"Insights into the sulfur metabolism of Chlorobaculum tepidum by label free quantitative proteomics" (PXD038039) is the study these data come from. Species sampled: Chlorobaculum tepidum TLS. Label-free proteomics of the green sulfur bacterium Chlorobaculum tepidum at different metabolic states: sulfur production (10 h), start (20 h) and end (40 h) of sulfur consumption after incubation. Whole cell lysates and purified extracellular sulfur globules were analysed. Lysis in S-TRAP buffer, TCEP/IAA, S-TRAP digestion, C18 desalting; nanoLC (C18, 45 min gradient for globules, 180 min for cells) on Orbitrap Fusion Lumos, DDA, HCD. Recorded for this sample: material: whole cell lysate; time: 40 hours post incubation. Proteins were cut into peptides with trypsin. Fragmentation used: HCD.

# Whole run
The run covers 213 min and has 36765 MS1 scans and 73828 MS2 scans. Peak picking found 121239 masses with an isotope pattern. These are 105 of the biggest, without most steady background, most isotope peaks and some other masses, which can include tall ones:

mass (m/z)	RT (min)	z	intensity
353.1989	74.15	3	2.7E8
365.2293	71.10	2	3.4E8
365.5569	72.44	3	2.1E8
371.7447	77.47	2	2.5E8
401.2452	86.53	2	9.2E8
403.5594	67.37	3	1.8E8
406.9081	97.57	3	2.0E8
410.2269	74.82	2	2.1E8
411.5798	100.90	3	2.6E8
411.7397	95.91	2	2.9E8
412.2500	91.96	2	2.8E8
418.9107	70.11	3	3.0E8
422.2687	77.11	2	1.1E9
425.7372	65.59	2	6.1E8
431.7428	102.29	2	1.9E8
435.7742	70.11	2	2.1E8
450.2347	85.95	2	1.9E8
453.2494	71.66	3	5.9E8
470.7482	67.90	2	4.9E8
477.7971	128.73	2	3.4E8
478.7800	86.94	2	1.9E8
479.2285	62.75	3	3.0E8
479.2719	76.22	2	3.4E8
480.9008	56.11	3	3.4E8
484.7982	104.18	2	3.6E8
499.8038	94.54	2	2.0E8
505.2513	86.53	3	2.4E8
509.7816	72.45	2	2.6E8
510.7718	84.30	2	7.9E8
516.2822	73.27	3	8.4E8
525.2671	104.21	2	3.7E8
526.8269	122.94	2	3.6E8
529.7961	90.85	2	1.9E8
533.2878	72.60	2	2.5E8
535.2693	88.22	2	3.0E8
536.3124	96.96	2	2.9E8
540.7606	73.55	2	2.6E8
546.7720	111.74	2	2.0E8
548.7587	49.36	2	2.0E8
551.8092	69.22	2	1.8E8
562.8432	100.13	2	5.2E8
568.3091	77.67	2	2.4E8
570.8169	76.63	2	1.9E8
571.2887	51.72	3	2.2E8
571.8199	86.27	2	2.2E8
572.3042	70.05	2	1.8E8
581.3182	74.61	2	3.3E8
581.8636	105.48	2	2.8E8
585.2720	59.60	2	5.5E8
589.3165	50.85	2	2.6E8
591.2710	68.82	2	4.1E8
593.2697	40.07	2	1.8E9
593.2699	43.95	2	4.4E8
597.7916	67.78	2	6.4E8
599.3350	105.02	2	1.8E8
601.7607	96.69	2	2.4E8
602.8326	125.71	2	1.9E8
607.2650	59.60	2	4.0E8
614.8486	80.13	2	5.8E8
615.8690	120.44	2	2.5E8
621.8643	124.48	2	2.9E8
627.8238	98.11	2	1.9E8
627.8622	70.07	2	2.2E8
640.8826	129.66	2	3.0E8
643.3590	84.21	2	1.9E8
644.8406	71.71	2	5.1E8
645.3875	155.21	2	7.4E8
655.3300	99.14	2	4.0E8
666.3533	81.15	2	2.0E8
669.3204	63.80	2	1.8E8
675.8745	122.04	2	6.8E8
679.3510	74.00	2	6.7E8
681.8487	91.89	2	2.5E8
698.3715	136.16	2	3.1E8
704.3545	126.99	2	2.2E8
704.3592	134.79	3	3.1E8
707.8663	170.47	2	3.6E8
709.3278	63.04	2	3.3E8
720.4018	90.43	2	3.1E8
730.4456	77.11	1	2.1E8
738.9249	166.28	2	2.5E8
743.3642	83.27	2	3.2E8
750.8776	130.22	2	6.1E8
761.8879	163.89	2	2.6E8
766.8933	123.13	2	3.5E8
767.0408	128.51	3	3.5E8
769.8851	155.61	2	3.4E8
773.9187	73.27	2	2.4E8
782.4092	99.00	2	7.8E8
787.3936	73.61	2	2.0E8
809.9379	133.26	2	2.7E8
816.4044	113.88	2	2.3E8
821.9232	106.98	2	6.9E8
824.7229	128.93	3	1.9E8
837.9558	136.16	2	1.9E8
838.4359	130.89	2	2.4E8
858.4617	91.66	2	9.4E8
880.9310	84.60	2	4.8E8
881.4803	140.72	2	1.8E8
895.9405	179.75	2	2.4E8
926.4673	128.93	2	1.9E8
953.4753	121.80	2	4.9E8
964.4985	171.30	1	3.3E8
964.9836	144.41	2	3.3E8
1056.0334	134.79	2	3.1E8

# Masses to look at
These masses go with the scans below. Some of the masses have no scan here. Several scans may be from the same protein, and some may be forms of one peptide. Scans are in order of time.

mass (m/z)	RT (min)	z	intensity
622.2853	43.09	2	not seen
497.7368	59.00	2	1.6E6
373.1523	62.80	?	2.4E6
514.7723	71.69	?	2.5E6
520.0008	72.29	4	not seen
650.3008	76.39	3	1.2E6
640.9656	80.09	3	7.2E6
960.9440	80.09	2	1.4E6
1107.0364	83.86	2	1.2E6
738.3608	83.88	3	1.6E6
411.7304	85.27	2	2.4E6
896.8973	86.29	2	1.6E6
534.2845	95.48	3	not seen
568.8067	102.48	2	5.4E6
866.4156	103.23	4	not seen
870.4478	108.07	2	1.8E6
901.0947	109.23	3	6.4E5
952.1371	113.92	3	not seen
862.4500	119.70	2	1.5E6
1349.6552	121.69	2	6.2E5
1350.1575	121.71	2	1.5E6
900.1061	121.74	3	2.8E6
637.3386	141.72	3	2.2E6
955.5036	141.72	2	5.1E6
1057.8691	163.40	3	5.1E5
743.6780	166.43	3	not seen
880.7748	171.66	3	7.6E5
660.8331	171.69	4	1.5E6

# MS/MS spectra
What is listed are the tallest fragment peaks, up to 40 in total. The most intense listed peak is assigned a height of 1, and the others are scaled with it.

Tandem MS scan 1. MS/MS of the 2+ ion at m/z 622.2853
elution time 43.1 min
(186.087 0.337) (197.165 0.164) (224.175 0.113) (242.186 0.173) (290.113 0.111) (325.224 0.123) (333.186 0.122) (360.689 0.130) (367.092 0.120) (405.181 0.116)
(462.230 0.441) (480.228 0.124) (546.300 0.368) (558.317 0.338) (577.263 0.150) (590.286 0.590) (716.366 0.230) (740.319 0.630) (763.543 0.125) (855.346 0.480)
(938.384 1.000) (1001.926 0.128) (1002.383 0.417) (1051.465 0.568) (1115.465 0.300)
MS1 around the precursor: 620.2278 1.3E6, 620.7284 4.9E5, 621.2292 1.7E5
Suggested sequence: KLM[+15.9949]DYDEASR [confident, 99%]
From: Uncharacterized protein (CT1940, Q8KB51)
Interpreted peaks: 224.175 = b2-H2O | 242.186 = b2 | 325.224 = b3-CH4SO | 333.186 = y3 | 462.230 = y4 | 590.286 = precursor-CH4SO²⁺ | 740.319 = y6 | 855.346 = y7 | 938.384 = y8-CH4SO | 1002.383 = y8 | 1051.465 = y9-CH4SO | 1115.465 = y9

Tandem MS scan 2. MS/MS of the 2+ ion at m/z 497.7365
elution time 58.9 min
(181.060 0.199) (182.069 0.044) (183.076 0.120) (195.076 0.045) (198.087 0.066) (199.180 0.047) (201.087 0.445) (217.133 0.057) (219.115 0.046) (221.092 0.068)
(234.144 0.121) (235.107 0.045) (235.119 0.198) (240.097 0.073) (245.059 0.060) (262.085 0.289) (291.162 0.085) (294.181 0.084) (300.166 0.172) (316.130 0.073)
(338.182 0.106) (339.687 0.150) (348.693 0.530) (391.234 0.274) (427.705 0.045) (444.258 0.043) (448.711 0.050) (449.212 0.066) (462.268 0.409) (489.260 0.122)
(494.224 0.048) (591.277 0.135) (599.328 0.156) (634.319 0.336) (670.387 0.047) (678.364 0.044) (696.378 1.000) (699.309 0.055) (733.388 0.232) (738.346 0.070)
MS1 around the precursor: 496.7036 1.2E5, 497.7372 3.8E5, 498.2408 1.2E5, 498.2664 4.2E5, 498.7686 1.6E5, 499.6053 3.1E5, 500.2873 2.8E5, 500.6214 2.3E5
Suggested sequence: NM[+15.9949]VGDAPFK [confident, 99%]
From: Uncharacterized protein (CT1940, Q8KB51)
Interpreted peaks: 198.087 = b2-CH4SO | 245.059 = b2-NH3 | 262.085 = b2 | 294.181 = y2 | 391.234 = y3 | 444.258 = y4-H2O | 462.268 = y4 | 634.319 = y6 | 733.388 = y7

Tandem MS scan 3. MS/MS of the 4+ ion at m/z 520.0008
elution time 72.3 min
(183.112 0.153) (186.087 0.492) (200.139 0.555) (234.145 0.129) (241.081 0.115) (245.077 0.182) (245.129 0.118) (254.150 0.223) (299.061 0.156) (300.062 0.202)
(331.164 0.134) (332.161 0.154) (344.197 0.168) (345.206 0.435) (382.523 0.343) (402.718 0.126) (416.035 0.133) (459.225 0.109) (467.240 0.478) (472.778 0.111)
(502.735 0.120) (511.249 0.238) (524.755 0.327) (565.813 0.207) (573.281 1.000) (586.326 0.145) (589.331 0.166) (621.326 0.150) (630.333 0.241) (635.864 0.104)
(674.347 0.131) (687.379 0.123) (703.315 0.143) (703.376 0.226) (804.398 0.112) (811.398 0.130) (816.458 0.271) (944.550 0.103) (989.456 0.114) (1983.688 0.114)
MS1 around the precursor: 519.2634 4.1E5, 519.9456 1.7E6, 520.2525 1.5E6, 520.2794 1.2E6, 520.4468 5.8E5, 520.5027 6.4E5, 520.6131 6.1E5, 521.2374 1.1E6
Suggested sequence: KSPFVDEEPDEDGSTIRR [probable, 90%]
From: Uncharacterized protein (CT1940, Q8KB51)
Interpreted peaks: 332.161 = int(SPF) | 344.197 = int(PFV) | 345.206 = y6²⁺ | 382.523 = y10³⁺ | 402.718 = y7²⁺ | 459.225 = int(PFVD) | 467.240 = y8²⁺ | 524.755 = y9²⁺ | 573.281 = y10²⁺ | 674.347 = b6
Probably mixed in: ANLEDAKLNGANLSK (3+), giving 186.087 = b2 | 234.145 = y2 | 589.331 = y6 | 703.376 = y7 | 816.458 = y8 | 944.550 = y9

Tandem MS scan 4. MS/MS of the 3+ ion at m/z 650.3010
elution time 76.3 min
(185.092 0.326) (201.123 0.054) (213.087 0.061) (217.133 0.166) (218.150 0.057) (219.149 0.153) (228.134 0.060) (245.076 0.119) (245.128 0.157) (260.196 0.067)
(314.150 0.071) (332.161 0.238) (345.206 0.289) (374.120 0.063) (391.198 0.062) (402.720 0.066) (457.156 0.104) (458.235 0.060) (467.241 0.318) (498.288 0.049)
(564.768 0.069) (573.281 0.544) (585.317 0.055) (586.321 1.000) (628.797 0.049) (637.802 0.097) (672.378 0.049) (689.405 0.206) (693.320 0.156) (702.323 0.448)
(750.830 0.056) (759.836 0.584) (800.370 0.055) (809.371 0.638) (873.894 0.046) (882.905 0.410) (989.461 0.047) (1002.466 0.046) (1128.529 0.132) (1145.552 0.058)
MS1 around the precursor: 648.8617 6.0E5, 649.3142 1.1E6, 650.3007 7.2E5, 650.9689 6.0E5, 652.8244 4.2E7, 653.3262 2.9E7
Relative to scan 3, this peptide measures about 128.09 Da lighter. Shared peaks include scan 3's y6²⁺, y7²⁺, y8²⁺ and y10²⁺.
Suggested sequence: SPFVDEEPDEDGSTIRR [confident, 99%]
From: Uncharacterized protein (CT1940, Q8KB51)
Interpreted peaks: 185.092 = b2 | 213.087 = int(PD) | 217.133 = int(PF-CO) | 245.076 = int(DE) | 245.128 = int(PF) | 314.150 = b3-H2O | 332.161 = b3 | 345.206 = y6²⁺ | 374.120 = int(DEE) | 402.720 = y7²⁺ | 457.156 = int(PDED) | 458.235 = y8-H2O²⁺ | 467.241 = y8²⁺ | 564.768 = y10-NH3²⁺ | 573.281 = y10²⁺ | 628.797 = y11-H2O²⁺ | 637.802 = y11²⁺ | 672.378 = y6-NH3 | 689.405 = y6 | 693.320 = y12-H2O²⁺ | 702.323 = y12²⁺ | 750.830 = y13-H2O²⁺ | 759.836 = y13²⁺ | 800.370 = y14-H2O²⁺ | 809.371 = y14²⁺ | 873.894 = y15-H2O²⁺ | 882.905 = y15²⁺ | 1128.529 = y10-NH3 | 1145.552 = y10

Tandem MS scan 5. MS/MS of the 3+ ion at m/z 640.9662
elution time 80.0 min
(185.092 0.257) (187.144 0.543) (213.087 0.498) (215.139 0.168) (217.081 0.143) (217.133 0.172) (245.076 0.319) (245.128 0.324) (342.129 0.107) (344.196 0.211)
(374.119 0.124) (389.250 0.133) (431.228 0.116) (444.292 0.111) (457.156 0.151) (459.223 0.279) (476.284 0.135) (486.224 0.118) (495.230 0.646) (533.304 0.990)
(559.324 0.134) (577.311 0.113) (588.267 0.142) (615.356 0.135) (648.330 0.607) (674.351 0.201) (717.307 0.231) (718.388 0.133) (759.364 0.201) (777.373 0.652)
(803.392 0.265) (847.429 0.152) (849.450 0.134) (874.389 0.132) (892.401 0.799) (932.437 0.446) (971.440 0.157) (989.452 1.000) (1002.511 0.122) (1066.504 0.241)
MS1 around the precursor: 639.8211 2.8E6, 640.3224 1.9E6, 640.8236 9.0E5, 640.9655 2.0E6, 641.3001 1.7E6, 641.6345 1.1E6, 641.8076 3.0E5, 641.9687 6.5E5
Suggested sequence: KSPFVDEEPDEDGSTIR [confident, 99%]
From: Uncharacterized protein (CT1940, Q8KB51)
Interpreted peaks: 185.092 = int(SP) | 187.144 = int(TI-CO) | 213.087 = int(PD) | 215.139 = int(TI) | 217.081 = int(DE-CO) | 217.133 = int(PF-CO) | 245.076 = int(DE) | 245.128 = int(PF) | 342.129 = int(EPD) | 344.196 = int(PFV) | 374.119 = int(DEE) | 389.250 = y3 | 431.228 = int(SPFV) | 457.156 = int(PDED) | 459.223 = int(PFVD) | 476.284 = y4 | 486.224 = y9-H2O²⁺ | 495.230 = y9²⁺ | 533.304 = y5 | 559.324 = b5 | 588.267 = int(PFVDE) | 648.330 = y6 | 674.351 = b6 | 717.307 = int(PFVDEE) | 759.364 = y7-H2O | 777.373 = y7 | 803.392 = b7 | 874.389 = y8-H2O | 892.401 = y8 | 932.437 = b8 | 971.440 = y9-H2O | 989.452 = y9

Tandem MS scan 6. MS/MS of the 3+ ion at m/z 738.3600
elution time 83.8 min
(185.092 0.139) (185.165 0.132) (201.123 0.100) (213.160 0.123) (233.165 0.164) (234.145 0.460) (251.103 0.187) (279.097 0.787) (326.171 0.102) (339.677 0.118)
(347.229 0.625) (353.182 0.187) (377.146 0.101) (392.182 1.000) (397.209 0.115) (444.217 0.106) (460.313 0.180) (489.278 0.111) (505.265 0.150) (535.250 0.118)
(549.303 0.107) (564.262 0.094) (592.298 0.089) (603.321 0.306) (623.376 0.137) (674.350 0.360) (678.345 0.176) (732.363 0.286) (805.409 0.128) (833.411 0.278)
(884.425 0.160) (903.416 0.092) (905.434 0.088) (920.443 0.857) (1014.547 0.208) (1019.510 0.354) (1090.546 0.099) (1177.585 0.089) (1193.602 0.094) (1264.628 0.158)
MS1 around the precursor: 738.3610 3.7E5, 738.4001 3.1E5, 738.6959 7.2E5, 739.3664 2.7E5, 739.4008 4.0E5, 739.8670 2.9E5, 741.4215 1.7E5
Suggested sequence: EAPSPAPVEASSAVSTENGSGIR [probable, 90%]
From: Uncharacterized protein (CT1940, Q8KB51)
Interpreted peaks: 326.171 = int(PVE) | 353.182 = int(APSP) | 397.209 = int(APVE) | 489.278 = y5 | 535.250 = b6-H2O | 549.303 = int(PSPAPV) | 603.321 = y6 | 732.363 = y7 | 833.411 = y8 | 903.416 = y9-NH3 | 920.443 = y9 | 1019.510 = y10 | 1090.546 = y11 | 1177.585 = y12

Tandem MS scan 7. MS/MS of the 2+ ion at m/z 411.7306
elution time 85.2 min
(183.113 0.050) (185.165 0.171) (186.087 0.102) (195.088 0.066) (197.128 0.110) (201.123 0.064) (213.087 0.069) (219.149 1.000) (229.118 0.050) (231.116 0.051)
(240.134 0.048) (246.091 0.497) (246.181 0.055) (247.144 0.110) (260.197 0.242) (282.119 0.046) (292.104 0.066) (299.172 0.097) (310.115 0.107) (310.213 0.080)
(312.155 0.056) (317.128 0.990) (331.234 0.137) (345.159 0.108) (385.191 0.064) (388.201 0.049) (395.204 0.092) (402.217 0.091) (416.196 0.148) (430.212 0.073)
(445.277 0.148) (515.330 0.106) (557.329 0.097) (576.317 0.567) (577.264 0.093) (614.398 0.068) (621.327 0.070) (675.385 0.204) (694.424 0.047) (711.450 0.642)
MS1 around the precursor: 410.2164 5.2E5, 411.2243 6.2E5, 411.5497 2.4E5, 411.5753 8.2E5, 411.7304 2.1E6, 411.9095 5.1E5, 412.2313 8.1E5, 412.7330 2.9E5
Suggested sequence: FVMNAIK [confident, 99%]
From: Uncharacterized protein (CT1940, Q8KB51)
Interpreted peaks: 219.149 = a2 | 247.144 = b2 | 260.197 = y2 | 299.172 = int(NAI) | 317.128 = int(MNA) | 331.234 = y3 | 345.159 = int(VMN) | 416.196 = int(VMNA) | 430.212 = int(MNAI) | 445.277 = y4 | 576.317 = y5 | 675.385 = y6

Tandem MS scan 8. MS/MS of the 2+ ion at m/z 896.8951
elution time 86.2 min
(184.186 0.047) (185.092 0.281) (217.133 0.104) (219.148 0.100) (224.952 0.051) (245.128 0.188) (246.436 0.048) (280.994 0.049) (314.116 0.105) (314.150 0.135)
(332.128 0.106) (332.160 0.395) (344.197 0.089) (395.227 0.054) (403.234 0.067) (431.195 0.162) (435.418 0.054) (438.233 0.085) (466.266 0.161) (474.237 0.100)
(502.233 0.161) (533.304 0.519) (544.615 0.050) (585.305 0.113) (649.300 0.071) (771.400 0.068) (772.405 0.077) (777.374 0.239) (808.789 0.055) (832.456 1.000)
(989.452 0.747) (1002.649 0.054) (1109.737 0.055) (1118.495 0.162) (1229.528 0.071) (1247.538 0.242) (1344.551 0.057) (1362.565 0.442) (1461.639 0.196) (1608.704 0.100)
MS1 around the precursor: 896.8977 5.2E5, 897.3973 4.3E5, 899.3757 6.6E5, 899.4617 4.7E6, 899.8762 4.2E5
Compared with scan 5, the neutral mass is about 128.10 Da lighter. Shared peaks include that scan's y5, y7 and y9.
Suggested sequence: SPFVDEEPDEDGSTIR [confident, 99%]
From: Uncharacterized protein (CT1940, Q8KB51)
Interpreted peaks: 185.092 = b2 | 217.133 = int(PF-CO) | 245.128 = int(PF) | 314.150 = b3-H2O | 332.160 = b3 | 344.197 = int(PFV) | 533.304 = y5 | 777.374 = y7 | 989.452 = y9 | 1118.495 = y10 | 1229.528 = y11-H2O | 1247.538 = y11 | 1344.551 = y12-H2O | 1362.565 = y12 | 1461.639 = y13 | 1608.704 = y14

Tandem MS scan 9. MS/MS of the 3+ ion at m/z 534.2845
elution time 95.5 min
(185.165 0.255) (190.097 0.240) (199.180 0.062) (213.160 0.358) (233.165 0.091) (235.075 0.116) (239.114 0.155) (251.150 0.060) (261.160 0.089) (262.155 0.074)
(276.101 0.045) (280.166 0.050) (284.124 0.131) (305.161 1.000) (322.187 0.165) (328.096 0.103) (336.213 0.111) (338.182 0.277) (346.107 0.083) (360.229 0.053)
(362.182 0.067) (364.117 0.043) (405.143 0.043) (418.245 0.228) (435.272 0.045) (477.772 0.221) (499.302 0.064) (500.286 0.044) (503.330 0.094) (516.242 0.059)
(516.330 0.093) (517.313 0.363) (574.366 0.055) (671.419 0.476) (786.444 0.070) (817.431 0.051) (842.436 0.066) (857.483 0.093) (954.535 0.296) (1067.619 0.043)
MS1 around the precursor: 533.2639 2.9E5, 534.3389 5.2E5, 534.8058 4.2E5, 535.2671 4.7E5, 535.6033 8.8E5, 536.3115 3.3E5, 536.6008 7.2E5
Suggested sequence: GLESM[+15.9949]LPADPASLKR [confident, 99%]
From: Uncharacterized protein (CT1940, Q8KB51)
Interpreted peaks: 284.124 = int(PAD) | 336.213 = y6²⁺ | 346.107 = int(ESM[+15.9949]-H2O) | 364.117 = int(ESM[+15.9949]) | 477.772 = y9²⁺ | 503.330 = y4 | 574.366 = y5 | 671.419 = y6 | 786.444 = y7 | 857.483 = y8 | 954.535 = y9 | 1067.619 = y10

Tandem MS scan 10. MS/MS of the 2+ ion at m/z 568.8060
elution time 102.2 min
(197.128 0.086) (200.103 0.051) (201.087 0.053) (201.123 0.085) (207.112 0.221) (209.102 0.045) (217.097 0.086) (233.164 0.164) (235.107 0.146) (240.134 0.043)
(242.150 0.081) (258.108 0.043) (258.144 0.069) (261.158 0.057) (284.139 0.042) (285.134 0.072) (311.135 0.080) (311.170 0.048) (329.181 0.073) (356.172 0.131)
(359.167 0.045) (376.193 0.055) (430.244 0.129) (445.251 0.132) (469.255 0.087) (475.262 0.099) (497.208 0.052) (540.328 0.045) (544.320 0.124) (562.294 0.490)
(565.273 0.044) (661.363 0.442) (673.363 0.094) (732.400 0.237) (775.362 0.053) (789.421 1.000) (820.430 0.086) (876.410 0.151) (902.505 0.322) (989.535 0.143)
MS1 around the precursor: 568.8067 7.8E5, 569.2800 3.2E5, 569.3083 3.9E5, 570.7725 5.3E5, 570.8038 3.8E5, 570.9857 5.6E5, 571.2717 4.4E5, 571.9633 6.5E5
Suggested sequence: FSLGAVSVNSR [confident, 99%]
From: Uncharacterized protein (CT1940, Q8KB51)
Interpreted peaks: 201.123 = int(SL) | 207.112 = a2 | 217.097 = b2-H2O | 235.107 = b2 | 240.134 = int(SLG-H2O) | 242.150 = int(LGA) | 258.144 = int(SLG) | 329.181 = int(SLGA) | 359.167 = y3-NH3 | 376.193 = y3 | 475.262 = y4 | 562.294 = y5 | 661.363 = y6 | 732.400 = y7 | 789.421 = y8 | 902.505 = y9 | 989.535 = y10

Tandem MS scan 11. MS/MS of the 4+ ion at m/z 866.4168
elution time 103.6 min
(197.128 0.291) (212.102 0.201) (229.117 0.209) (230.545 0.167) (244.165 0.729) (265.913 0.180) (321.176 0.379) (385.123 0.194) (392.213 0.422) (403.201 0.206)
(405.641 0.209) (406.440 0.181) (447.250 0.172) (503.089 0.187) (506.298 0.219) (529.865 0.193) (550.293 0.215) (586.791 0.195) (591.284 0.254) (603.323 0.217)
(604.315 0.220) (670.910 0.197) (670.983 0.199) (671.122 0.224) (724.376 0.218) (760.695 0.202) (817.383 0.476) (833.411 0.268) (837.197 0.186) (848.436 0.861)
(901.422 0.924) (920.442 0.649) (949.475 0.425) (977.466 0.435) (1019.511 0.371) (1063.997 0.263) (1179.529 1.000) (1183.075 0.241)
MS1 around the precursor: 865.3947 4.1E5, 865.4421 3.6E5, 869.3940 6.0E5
Suggested sequence: KLMSYDEPEREAPSPAPVEASSAVSTENGSGIR selected as M+1 [possible, 60%]
From: Uncharacterized protein (CT1940, Q8KB51), if the peptide is right
Interpreted peaks: 603.323 = y6 | 817.383 = b14²⁺ | 833.411 = y8 | 901.422 = b16²⁺ | 920.442 = y9 | 949.475 = y20-H2O²⁺ | 1019.511 = y10 | 1063.997 = b19²⁺

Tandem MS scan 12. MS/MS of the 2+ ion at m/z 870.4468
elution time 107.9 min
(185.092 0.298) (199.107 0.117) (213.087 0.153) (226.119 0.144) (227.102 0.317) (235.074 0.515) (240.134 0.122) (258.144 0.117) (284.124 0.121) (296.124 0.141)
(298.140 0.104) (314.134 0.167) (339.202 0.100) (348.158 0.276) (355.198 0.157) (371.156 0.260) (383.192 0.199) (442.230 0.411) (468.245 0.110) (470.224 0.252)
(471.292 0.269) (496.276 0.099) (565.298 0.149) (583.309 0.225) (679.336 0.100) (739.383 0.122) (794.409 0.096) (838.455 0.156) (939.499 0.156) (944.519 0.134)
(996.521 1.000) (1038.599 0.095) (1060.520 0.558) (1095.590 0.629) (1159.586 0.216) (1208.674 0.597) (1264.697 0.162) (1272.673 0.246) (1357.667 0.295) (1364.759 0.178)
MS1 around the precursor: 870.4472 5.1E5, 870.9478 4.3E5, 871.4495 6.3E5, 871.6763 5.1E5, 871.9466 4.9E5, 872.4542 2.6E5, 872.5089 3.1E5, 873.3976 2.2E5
Suggested sequence: SM[+15.9949]LEPEPQLEVPVQK [possible, 60%]
From: Uncharacterized protein (CT1940, Q8KB51), if the peptide is right
Interpreted peaks: 235.074 = b2 | 258.144 = y2-NH3 | 348.158 = b3 | 471.292 = y4

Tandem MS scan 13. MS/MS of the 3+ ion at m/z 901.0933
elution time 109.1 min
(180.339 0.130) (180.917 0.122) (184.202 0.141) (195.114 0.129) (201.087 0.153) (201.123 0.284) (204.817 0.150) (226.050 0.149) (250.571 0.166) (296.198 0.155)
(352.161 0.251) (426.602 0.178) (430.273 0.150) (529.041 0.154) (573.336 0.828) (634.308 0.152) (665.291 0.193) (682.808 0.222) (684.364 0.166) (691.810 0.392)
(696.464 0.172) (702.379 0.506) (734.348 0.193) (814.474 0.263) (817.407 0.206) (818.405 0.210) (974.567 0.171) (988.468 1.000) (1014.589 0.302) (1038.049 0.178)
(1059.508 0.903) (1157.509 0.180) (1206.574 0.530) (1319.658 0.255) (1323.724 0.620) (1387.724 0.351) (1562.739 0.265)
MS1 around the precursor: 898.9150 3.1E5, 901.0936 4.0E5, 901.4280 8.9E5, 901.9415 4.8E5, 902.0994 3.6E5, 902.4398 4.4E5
Suggested sequence: ISIKDDDNHTGADLFAGNDEPITSR [probable, 90%]
From: Uncharacterized protein (CT1940, Q8KB51)
Interpreted peaks: 201.123 = b2 | 296.198 = b3-H2O | 573.336 = y5 | 682.808 = b13-H2O²⁺ | 684.364 = y6-H2O | 691.810 = b13²⁺ | 702.379 = y6 | 817.407 = y7 | 818.405 = y7+i | 988.468 = y9 | 1059.508 = y10 | 1206.574 = y11 | 1319.658 = y12 | 1562.739 = y15

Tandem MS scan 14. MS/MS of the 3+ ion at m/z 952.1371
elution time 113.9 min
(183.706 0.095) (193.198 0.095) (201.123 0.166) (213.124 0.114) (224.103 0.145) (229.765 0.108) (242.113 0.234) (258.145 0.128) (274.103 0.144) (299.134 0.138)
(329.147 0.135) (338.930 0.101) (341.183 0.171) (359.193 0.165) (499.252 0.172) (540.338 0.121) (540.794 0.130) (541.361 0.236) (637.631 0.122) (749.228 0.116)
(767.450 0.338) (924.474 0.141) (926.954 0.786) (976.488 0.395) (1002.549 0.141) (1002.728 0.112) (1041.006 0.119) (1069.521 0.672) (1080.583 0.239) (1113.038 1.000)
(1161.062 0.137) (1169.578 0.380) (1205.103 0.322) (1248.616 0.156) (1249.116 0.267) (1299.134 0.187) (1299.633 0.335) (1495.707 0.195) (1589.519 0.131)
Suggested sequence: SAVTSALSGEVPGSVSSEEPSEPEPLRR [probable, 90%]
From: Uncharacterized protein (CT1940, Q8KB51)
Interpreted peaks: 201.123 = int(VT) | 224.103 = int(PGS-H2O) | 242.113 = int(PGS) | 258.145 = b3 | 274.103 = int(SGE) | 341.183 = b4-H2O | 359.193 = b4 | 499.252 = b6-H2O | 540.794 = y9²⁺ | 541.361 = y4 | 767.450 = y6 | 926.954 = y17²⁺ | 976.488 = y18²⁺ | 1041.006 = y19²⁺ | 1069.521 = y20²⁺ | 1080.583 = y9 | 1113.038 = y21²⁺ | 1161.062 = y22-NH3²⁺ | 1169.578 = y22²⁺ | 1205.103 = y23²⁺ | 1248.616 = y24²⁺ | 1249.116 = y24²⁺+i | 1299.134 = y25²⁺ | 1299.633 = y25²⁺+i | 1495.707 = y13-NH3

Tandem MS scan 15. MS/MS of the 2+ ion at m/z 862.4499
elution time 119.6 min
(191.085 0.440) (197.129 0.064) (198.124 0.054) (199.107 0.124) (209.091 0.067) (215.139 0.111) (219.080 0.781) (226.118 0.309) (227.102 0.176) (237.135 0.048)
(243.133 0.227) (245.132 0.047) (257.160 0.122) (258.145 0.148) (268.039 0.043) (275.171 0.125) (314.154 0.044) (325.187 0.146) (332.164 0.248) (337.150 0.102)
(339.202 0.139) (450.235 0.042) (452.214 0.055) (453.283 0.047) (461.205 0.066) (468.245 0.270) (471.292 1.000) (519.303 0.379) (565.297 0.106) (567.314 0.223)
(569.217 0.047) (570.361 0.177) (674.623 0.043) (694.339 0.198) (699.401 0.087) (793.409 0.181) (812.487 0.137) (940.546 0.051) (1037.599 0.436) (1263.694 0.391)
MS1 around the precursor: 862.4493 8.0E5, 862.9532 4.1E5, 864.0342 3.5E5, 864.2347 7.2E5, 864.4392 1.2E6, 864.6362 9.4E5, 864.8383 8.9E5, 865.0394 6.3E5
Suggested sequence: SMLEPEPQLEVPVQK [confident, 99%]
From: Uncharacterized protein (CT1940, Q8KB51)
Interpreted peaks: 191.085 = a2 | 197.129 = int(VP) | 198.124 = int(PQ-CO) | 199.107 = int(EP-CO) | 209.091 = int(EP-H2O) | 215.139 = int(LE-CO) | 219.080 = b2 | 226.118 = int(PQ) | 227.102 = int(EP) | 243.133 = int(LE) | 245.132 = int(ML) | 257.160 = y2-H2O | 258.145 = y2-NH3 | 275.171 = y2 | 314.154 = b3-H2O | 325.187 = int(PVQ) | 332.164 = b3 | 339.202 = int(PQL) | 452.214 = int(PEPQ) | 453.283 = y4-H2O | 461.205 = b4 | 468.245 = int(EPQL) | 471.292 = y4 | 519.303 = y9²⁺ | 565.297 = int(PEPQL) | 567.314 = int(PQLEV) | 570.361 = y5 | 694.339 = int(PEPQLE) | 699.401 = y6 | 812.487 = y7 | 940.546 = y8 | 1037.599 = y9 | 1263.694 = y11

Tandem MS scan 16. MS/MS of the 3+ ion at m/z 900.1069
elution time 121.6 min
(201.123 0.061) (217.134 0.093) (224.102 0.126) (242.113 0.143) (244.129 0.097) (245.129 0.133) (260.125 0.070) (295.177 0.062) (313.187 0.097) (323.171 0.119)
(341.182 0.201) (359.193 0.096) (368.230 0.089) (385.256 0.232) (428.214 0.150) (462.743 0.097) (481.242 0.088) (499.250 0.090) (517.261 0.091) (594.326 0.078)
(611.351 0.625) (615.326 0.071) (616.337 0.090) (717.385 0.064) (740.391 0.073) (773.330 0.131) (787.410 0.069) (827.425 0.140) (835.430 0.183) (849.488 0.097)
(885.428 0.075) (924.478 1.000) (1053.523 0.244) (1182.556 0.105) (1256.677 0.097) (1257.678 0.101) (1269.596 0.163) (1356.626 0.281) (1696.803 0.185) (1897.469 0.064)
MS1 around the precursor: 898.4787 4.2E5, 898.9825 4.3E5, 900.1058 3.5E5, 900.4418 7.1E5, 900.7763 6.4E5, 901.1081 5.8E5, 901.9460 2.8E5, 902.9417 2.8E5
Relative to scan 14, this peptide measures about 156.09 Da lighter. The peaks in common include scan 14's b4. Shifted by that mass, divided by the ion's charge: that scan's y6 to 611.351 (y5 here), y9 to 924.478 (y8 here), y9²⁺ to 462.743 (y8²⁺ here).
Suggested sequence: SAVTSALSGEVPGSVSSEEPSEPEPLR [probable, 90%]; alternatively SATVSALSGEVPGSVSSEEPSEPEPLR [unlikely, 10%]
The peaks leave doubt about the order of one residue pair.
From: Uncharacterized protein (CT1940, Q8KB51)
Interpreted peaks for the first candidate: 201.123 = int(VT) | 224.102 = int(PGS-H2O) | 242.113 = int(PGS) | 244.129 = int(GSV) | 260.125 = int(TSA) | 341.182 = b4-H2O | 359.193 = b4 | 368.230 = y3-NH3 | 385.256 = y3 | 428.214 = b5-H2O | 462.743 = y8²⁺ | 499.250 = b6-H2O | 517.261 = b6 | 594.326 = y5-NH3 | 611.351 = y5 | 740.391 = y6 | 827.425 = y7 | 885.428 = b10-H2O | 924.478 = y8 | 1053.523 = y9 | 1182.556 = y10 | 1269.596 = y11 | 1356.626 = y12 | 1696.803 = y16

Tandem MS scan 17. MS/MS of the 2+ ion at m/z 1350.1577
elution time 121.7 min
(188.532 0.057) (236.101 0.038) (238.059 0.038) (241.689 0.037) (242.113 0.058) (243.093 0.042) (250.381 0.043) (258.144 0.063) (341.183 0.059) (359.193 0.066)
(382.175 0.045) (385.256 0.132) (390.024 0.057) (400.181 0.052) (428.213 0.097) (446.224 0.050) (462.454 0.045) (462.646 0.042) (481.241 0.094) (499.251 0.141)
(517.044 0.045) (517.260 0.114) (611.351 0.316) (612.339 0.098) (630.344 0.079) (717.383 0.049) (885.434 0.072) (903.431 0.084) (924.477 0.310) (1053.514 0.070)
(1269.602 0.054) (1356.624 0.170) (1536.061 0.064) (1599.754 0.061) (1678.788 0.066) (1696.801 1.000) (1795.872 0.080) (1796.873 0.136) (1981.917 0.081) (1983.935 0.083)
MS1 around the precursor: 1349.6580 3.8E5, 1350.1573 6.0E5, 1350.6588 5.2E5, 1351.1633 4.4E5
Suggested sequence: SAVTSALSGEVPGSVSSEEPSEPEPLR selected as M+1 [confident, 99%]
From: Uncharacterized protein (CT1940, Q8KB51)
Interpreted peaks: 242.113 = int(PGS) | 258.144 = b3 | 341.183 = b4-H2O | 359.193 = b4 | 385.256 = y3 | 428.213 = b5-H2O | 446.224 = b5 | 499.251 = b6-H2O | 517.260 = b6 | 611.351 = y5 | 612.339 = b7-H2O | 630.344 = b7 | 717.383 = b8 | 885.434 = b10-H2O | 903.431 = b10 | 924.477 = y8 | 1053.514 = y9 | 1269.602 = y11 | 1356.624 = y12 | 1599.754 = y15 | 1678.788 = y16-H2O | 1696.801 = y16 | 1795.872 = y17 | 1796.873 = y17+i | 1981.917 = y19

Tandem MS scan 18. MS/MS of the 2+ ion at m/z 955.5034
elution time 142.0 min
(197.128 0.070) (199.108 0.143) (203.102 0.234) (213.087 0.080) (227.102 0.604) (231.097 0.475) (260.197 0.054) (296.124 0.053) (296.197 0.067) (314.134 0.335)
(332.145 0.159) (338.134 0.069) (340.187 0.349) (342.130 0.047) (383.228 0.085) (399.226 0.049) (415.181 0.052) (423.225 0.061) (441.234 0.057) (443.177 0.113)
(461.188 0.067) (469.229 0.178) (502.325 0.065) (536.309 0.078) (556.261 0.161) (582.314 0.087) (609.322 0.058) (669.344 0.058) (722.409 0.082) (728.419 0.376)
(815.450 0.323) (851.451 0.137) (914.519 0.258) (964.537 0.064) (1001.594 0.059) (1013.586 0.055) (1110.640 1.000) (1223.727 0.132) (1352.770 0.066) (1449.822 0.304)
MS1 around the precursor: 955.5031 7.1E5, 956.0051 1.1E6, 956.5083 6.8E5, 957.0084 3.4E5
Suggested sequence: TETEPELPVVSPELEIK [confident, 99%]
From: Uncharacterized protein (CT1940, Q8KB51)
Interpreted peaks: 197.128 = int(PV) | 199.108 = int(EP-CO) | 203.102 = a2 | 213.087 = b2-H2O | 227.102 = int(EP) | 231.097 = b2 | 260.197 = y2 | 296.197 = int(PVV) | 314.134 = b3-H2O | 332.145 = b3 | 340.187 = int(PEL) | 383.228 = int(PVVS) | 443.177 = b4-H2O | 461.188 = b4 | 469.229 = int(EPEL) | 502.325 = y4 | 536.309 = int(PELPV) | 582.314 = int(PELEI) | 609.322 = int(PVVSPE) | 728.419 = y6 | 815.450 = y7 | 914.519 = y8 | 1013.586 = y9 | 1110.640 = y10 | 1223.727 = y11 | 1352.770 = y12 | 1449.822 = y13

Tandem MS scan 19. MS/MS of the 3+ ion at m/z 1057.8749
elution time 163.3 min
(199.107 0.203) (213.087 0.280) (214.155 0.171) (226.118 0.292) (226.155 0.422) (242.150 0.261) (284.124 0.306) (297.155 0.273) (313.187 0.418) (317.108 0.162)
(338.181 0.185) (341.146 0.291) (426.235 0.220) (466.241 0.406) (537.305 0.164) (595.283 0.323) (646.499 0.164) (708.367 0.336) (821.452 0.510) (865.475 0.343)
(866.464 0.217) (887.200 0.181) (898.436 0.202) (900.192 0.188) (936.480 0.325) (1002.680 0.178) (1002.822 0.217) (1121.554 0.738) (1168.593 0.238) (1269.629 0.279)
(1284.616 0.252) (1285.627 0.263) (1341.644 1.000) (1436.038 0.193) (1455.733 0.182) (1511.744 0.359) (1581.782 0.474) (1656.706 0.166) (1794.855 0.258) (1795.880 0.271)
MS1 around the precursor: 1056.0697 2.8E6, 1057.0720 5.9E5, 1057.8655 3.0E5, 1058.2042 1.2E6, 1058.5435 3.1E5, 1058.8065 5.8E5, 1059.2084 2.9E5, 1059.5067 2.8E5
Suggested sequence: QIALQLDTPQAPTPDAGIGYGQDLLEQYR [probable, 90%]
From: Uncharacterized protein (CT1940, Q8KB51)
Interpreted peaks: 199.107 = int(TP) | 213.087 = int(PD) | 214.155 = a2 | 226.118 = int(PQ) | 242.150 = b2 | 284.124 = int(PDA) | 297.155 = int(PQA) | 313.187 = b3 | 338.181 = y2 | 341.146 = int(PDAG) | 466.241 = y3 | 537.305 = b5-NH3 | 595.283 = y4 | 708.367 = y5 | 821.452 = y6 | 865.475 = b8-H2O | 866.464 = b8-NH3 | 936.480 = y7 | 1121.554 = y9 | 1284.616 = y10 | 1285.627 = y10+i | 1341.644 = y11 | 1511.744 = y13 | 1794.855 = y16

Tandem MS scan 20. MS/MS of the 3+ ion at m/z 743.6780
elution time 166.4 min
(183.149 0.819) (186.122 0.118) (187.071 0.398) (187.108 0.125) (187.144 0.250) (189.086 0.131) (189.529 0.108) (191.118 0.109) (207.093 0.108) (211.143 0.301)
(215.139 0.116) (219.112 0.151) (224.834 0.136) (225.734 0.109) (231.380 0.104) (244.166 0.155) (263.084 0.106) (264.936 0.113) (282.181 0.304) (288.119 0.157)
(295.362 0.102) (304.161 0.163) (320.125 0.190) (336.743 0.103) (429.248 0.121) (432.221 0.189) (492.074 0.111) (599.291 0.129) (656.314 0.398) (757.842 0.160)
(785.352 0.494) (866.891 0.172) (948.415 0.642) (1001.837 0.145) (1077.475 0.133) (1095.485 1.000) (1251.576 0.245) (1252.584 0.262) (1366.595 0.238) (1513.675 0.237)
Suggested sequence: GETPIAFFDGVFYESHQER [confident, 99%]
From: Uncharacterized protein (CT1940, Q8KB51)
Interpreted peaks: 183.149 = int(PI-CO) | 187.071 = b2 | 191.118 = int(AF-CO) | 211.143 = int(PI) | 219.112 = int(AF) | 282.181 = int(PIA) | 288.119 = b3 | 304.161 = y2 | 320.125 = int(FDG) | 429.248 = int(PIAF) | 432.221 = y3 | 656.314 = y5 | 785.352 = y6 | 948.415 = y7 | 1077.475 = y8-H2O | 1095.485 = y8 | 1251.576 = y10 | 1252.584 = y10+i | 1366.595 = y11 | 1513.675 = y12

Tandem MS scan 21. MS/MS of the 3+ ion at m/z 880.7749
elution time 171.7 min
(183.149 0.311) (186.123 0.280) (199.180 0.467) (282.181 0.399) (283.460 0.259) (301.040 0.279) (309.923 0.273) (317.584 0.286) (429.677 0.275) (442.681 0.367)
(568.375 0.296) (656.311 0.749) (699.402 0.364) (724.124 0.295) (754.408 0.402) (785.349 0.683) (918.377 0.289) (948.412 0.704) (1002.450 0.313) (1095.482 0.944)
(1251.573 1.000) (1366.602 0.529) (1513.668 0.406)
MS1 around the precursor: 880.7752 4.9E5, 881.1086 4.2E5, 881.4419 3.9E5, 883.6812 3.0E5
Compared with scan 20, the neutral mass is about 411.29 Da heavier. The peaks in common include scan 20's y5, y6, y7, y8, y10, y11 and y12. Moved by the same mass: scan 20's b3 to 699.402 (b7 here).
Suggested sequence: LIGKGETPIAFFDGVFYESHQER [probable, 90%]
From: Uncharacterized protein (CT1940, Q8KB51)
Interpreted peaks: 186.123 = int(GK) | 199.180 = a2 | 282.181 = int(PIA) | 656.311 = y5 | 699.402 = b7 | 785.349 = y6 | 948.412 = y7 | 1095.482 = y8 | 1251.573 = y10 | 1366.602 = y11 | 1513.668 = y12

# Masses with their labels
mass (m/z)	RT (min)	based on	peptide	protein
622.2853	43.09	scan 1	KLM[+15.9949]DYDEASR	Uncharacterized protein (Q8KB51)
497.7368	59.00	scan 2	NM[+15.9949]VGDAPFK	Uncharacterized protein (Q8KB51)
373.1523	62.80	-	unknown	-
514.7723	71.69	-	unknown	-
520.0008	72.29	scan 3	KSPFVDEEPDEDGSTIRR	Uncharacterized protein (Q8KB51)
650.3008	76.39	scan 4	SPFVDEEPDEDGSTIRR	Uncharacterized protein (Q8KB51)
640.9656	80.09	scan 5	KSPFVDEEPDEDGSTIR	Uncharacterized protein (Q8KB51)
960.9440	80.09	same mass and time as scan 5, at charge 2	KSPFVDEEPDEDGSTIR	Uncharacterized protein (Q8KB51)
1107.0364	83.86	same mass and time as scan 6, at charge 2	EAPSPAPVEASSAVSTENGSGIR	Uncharacterized protein (Q8KB51)
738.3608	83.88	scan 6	EAPSPAPVEASSAVSTENGSGIR	Uncharacterized protein (Q8KB51)
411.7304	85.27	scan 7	FVMNAIK	Uncharacterized protein (Q8KB51)
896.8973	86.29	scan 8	SPFVDEEPDEDGSTIR	Uncharacterized protein (Q8KB51)
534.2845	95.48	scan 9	GLESM[+15.9949]LPADPASLKR	Uncharacterized protein (Q8KB51)
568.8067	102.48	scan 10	FSLGAVSVNSR	Uncharacterized protein (Q8KB51)
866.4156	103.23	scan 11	KLMSYDEPEREAPSPAPVEASSAVSTENGSGIR selected as M+1 (uncertain)	Uncharacterized protein (Q8KB51), if the peptide is right
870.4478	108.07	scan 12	SM[+15.9949]LEPEPQLEVPVQK (uncertain)	Uncharacterized protein (Q8KB51), if the peptide is right
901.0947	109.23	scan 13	ISIKDDDNHTGADLFAGNDEPITSR	Uncharacterized protein (Q8KB51)
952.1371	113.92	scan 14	SAVTSALSGEVPGSVSSEEPSEPEPLRR	Uncharacterized protein (Q8KB51)
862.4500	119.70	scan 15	SMLEPEPQLEVPVQK	Uncharacterized protein (Q8KB51)
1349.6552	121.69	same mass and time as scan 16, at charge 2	SAVTSALSGEVPGSVSSEEPSEPEPLR	Uncharacterized protein (Q8KB51)
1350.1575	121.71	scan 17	SAVTSALSGEVPGSVSSEEPSEPEPLR selected as M+1	Uncharacterized protein (Q8KB51)
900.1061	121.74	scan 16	SAVTSALSGEVPGSVSSEEPSEPEPLR	Uncharacterized protein (Q8KB51)
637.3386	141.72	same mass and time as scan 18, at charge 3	TETEPELPVVSPELEIK	Uncharacterized protein (Q8KB51)
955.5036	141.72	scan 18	TETEPELPVVSPELEIK	Uncharacterized protein (Q8KB51)
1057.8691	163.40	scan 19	QIALQLDTPQAPTPDAGIGYGQDLLEQYR	Uncharacterized protein (Q8KB51)
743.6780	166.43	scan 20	GETPIAFFDGVFYESHQER	Uncharacterized protein (Q8KB51)
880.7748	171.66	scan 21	LIGKGETPIAFFDGVFYESHQER	Uncharacterized protein (Q8KB51)
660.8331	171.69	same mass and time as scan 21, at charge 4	LIGKGETPIAFFDGVFYESHQER	Uncharacterized protein (Q8KB51)

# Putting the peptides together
- Scans 1, 2, 3, 4, 5, 6, 7, 8, 9, 10, 13, 14, 15, 16, 17, 18, 19, 20 and 21: 18 peptides of Uncharacterized protein (CT1940, Q8KB51). These scans cover residues 25-47, 79-89, 168-196, 232-246, 253-261, 300-306, 355-372, 375-399, 450-472, 493-530 and 563-594 of its 680 residues. Scans 11 and 12 may belong here too.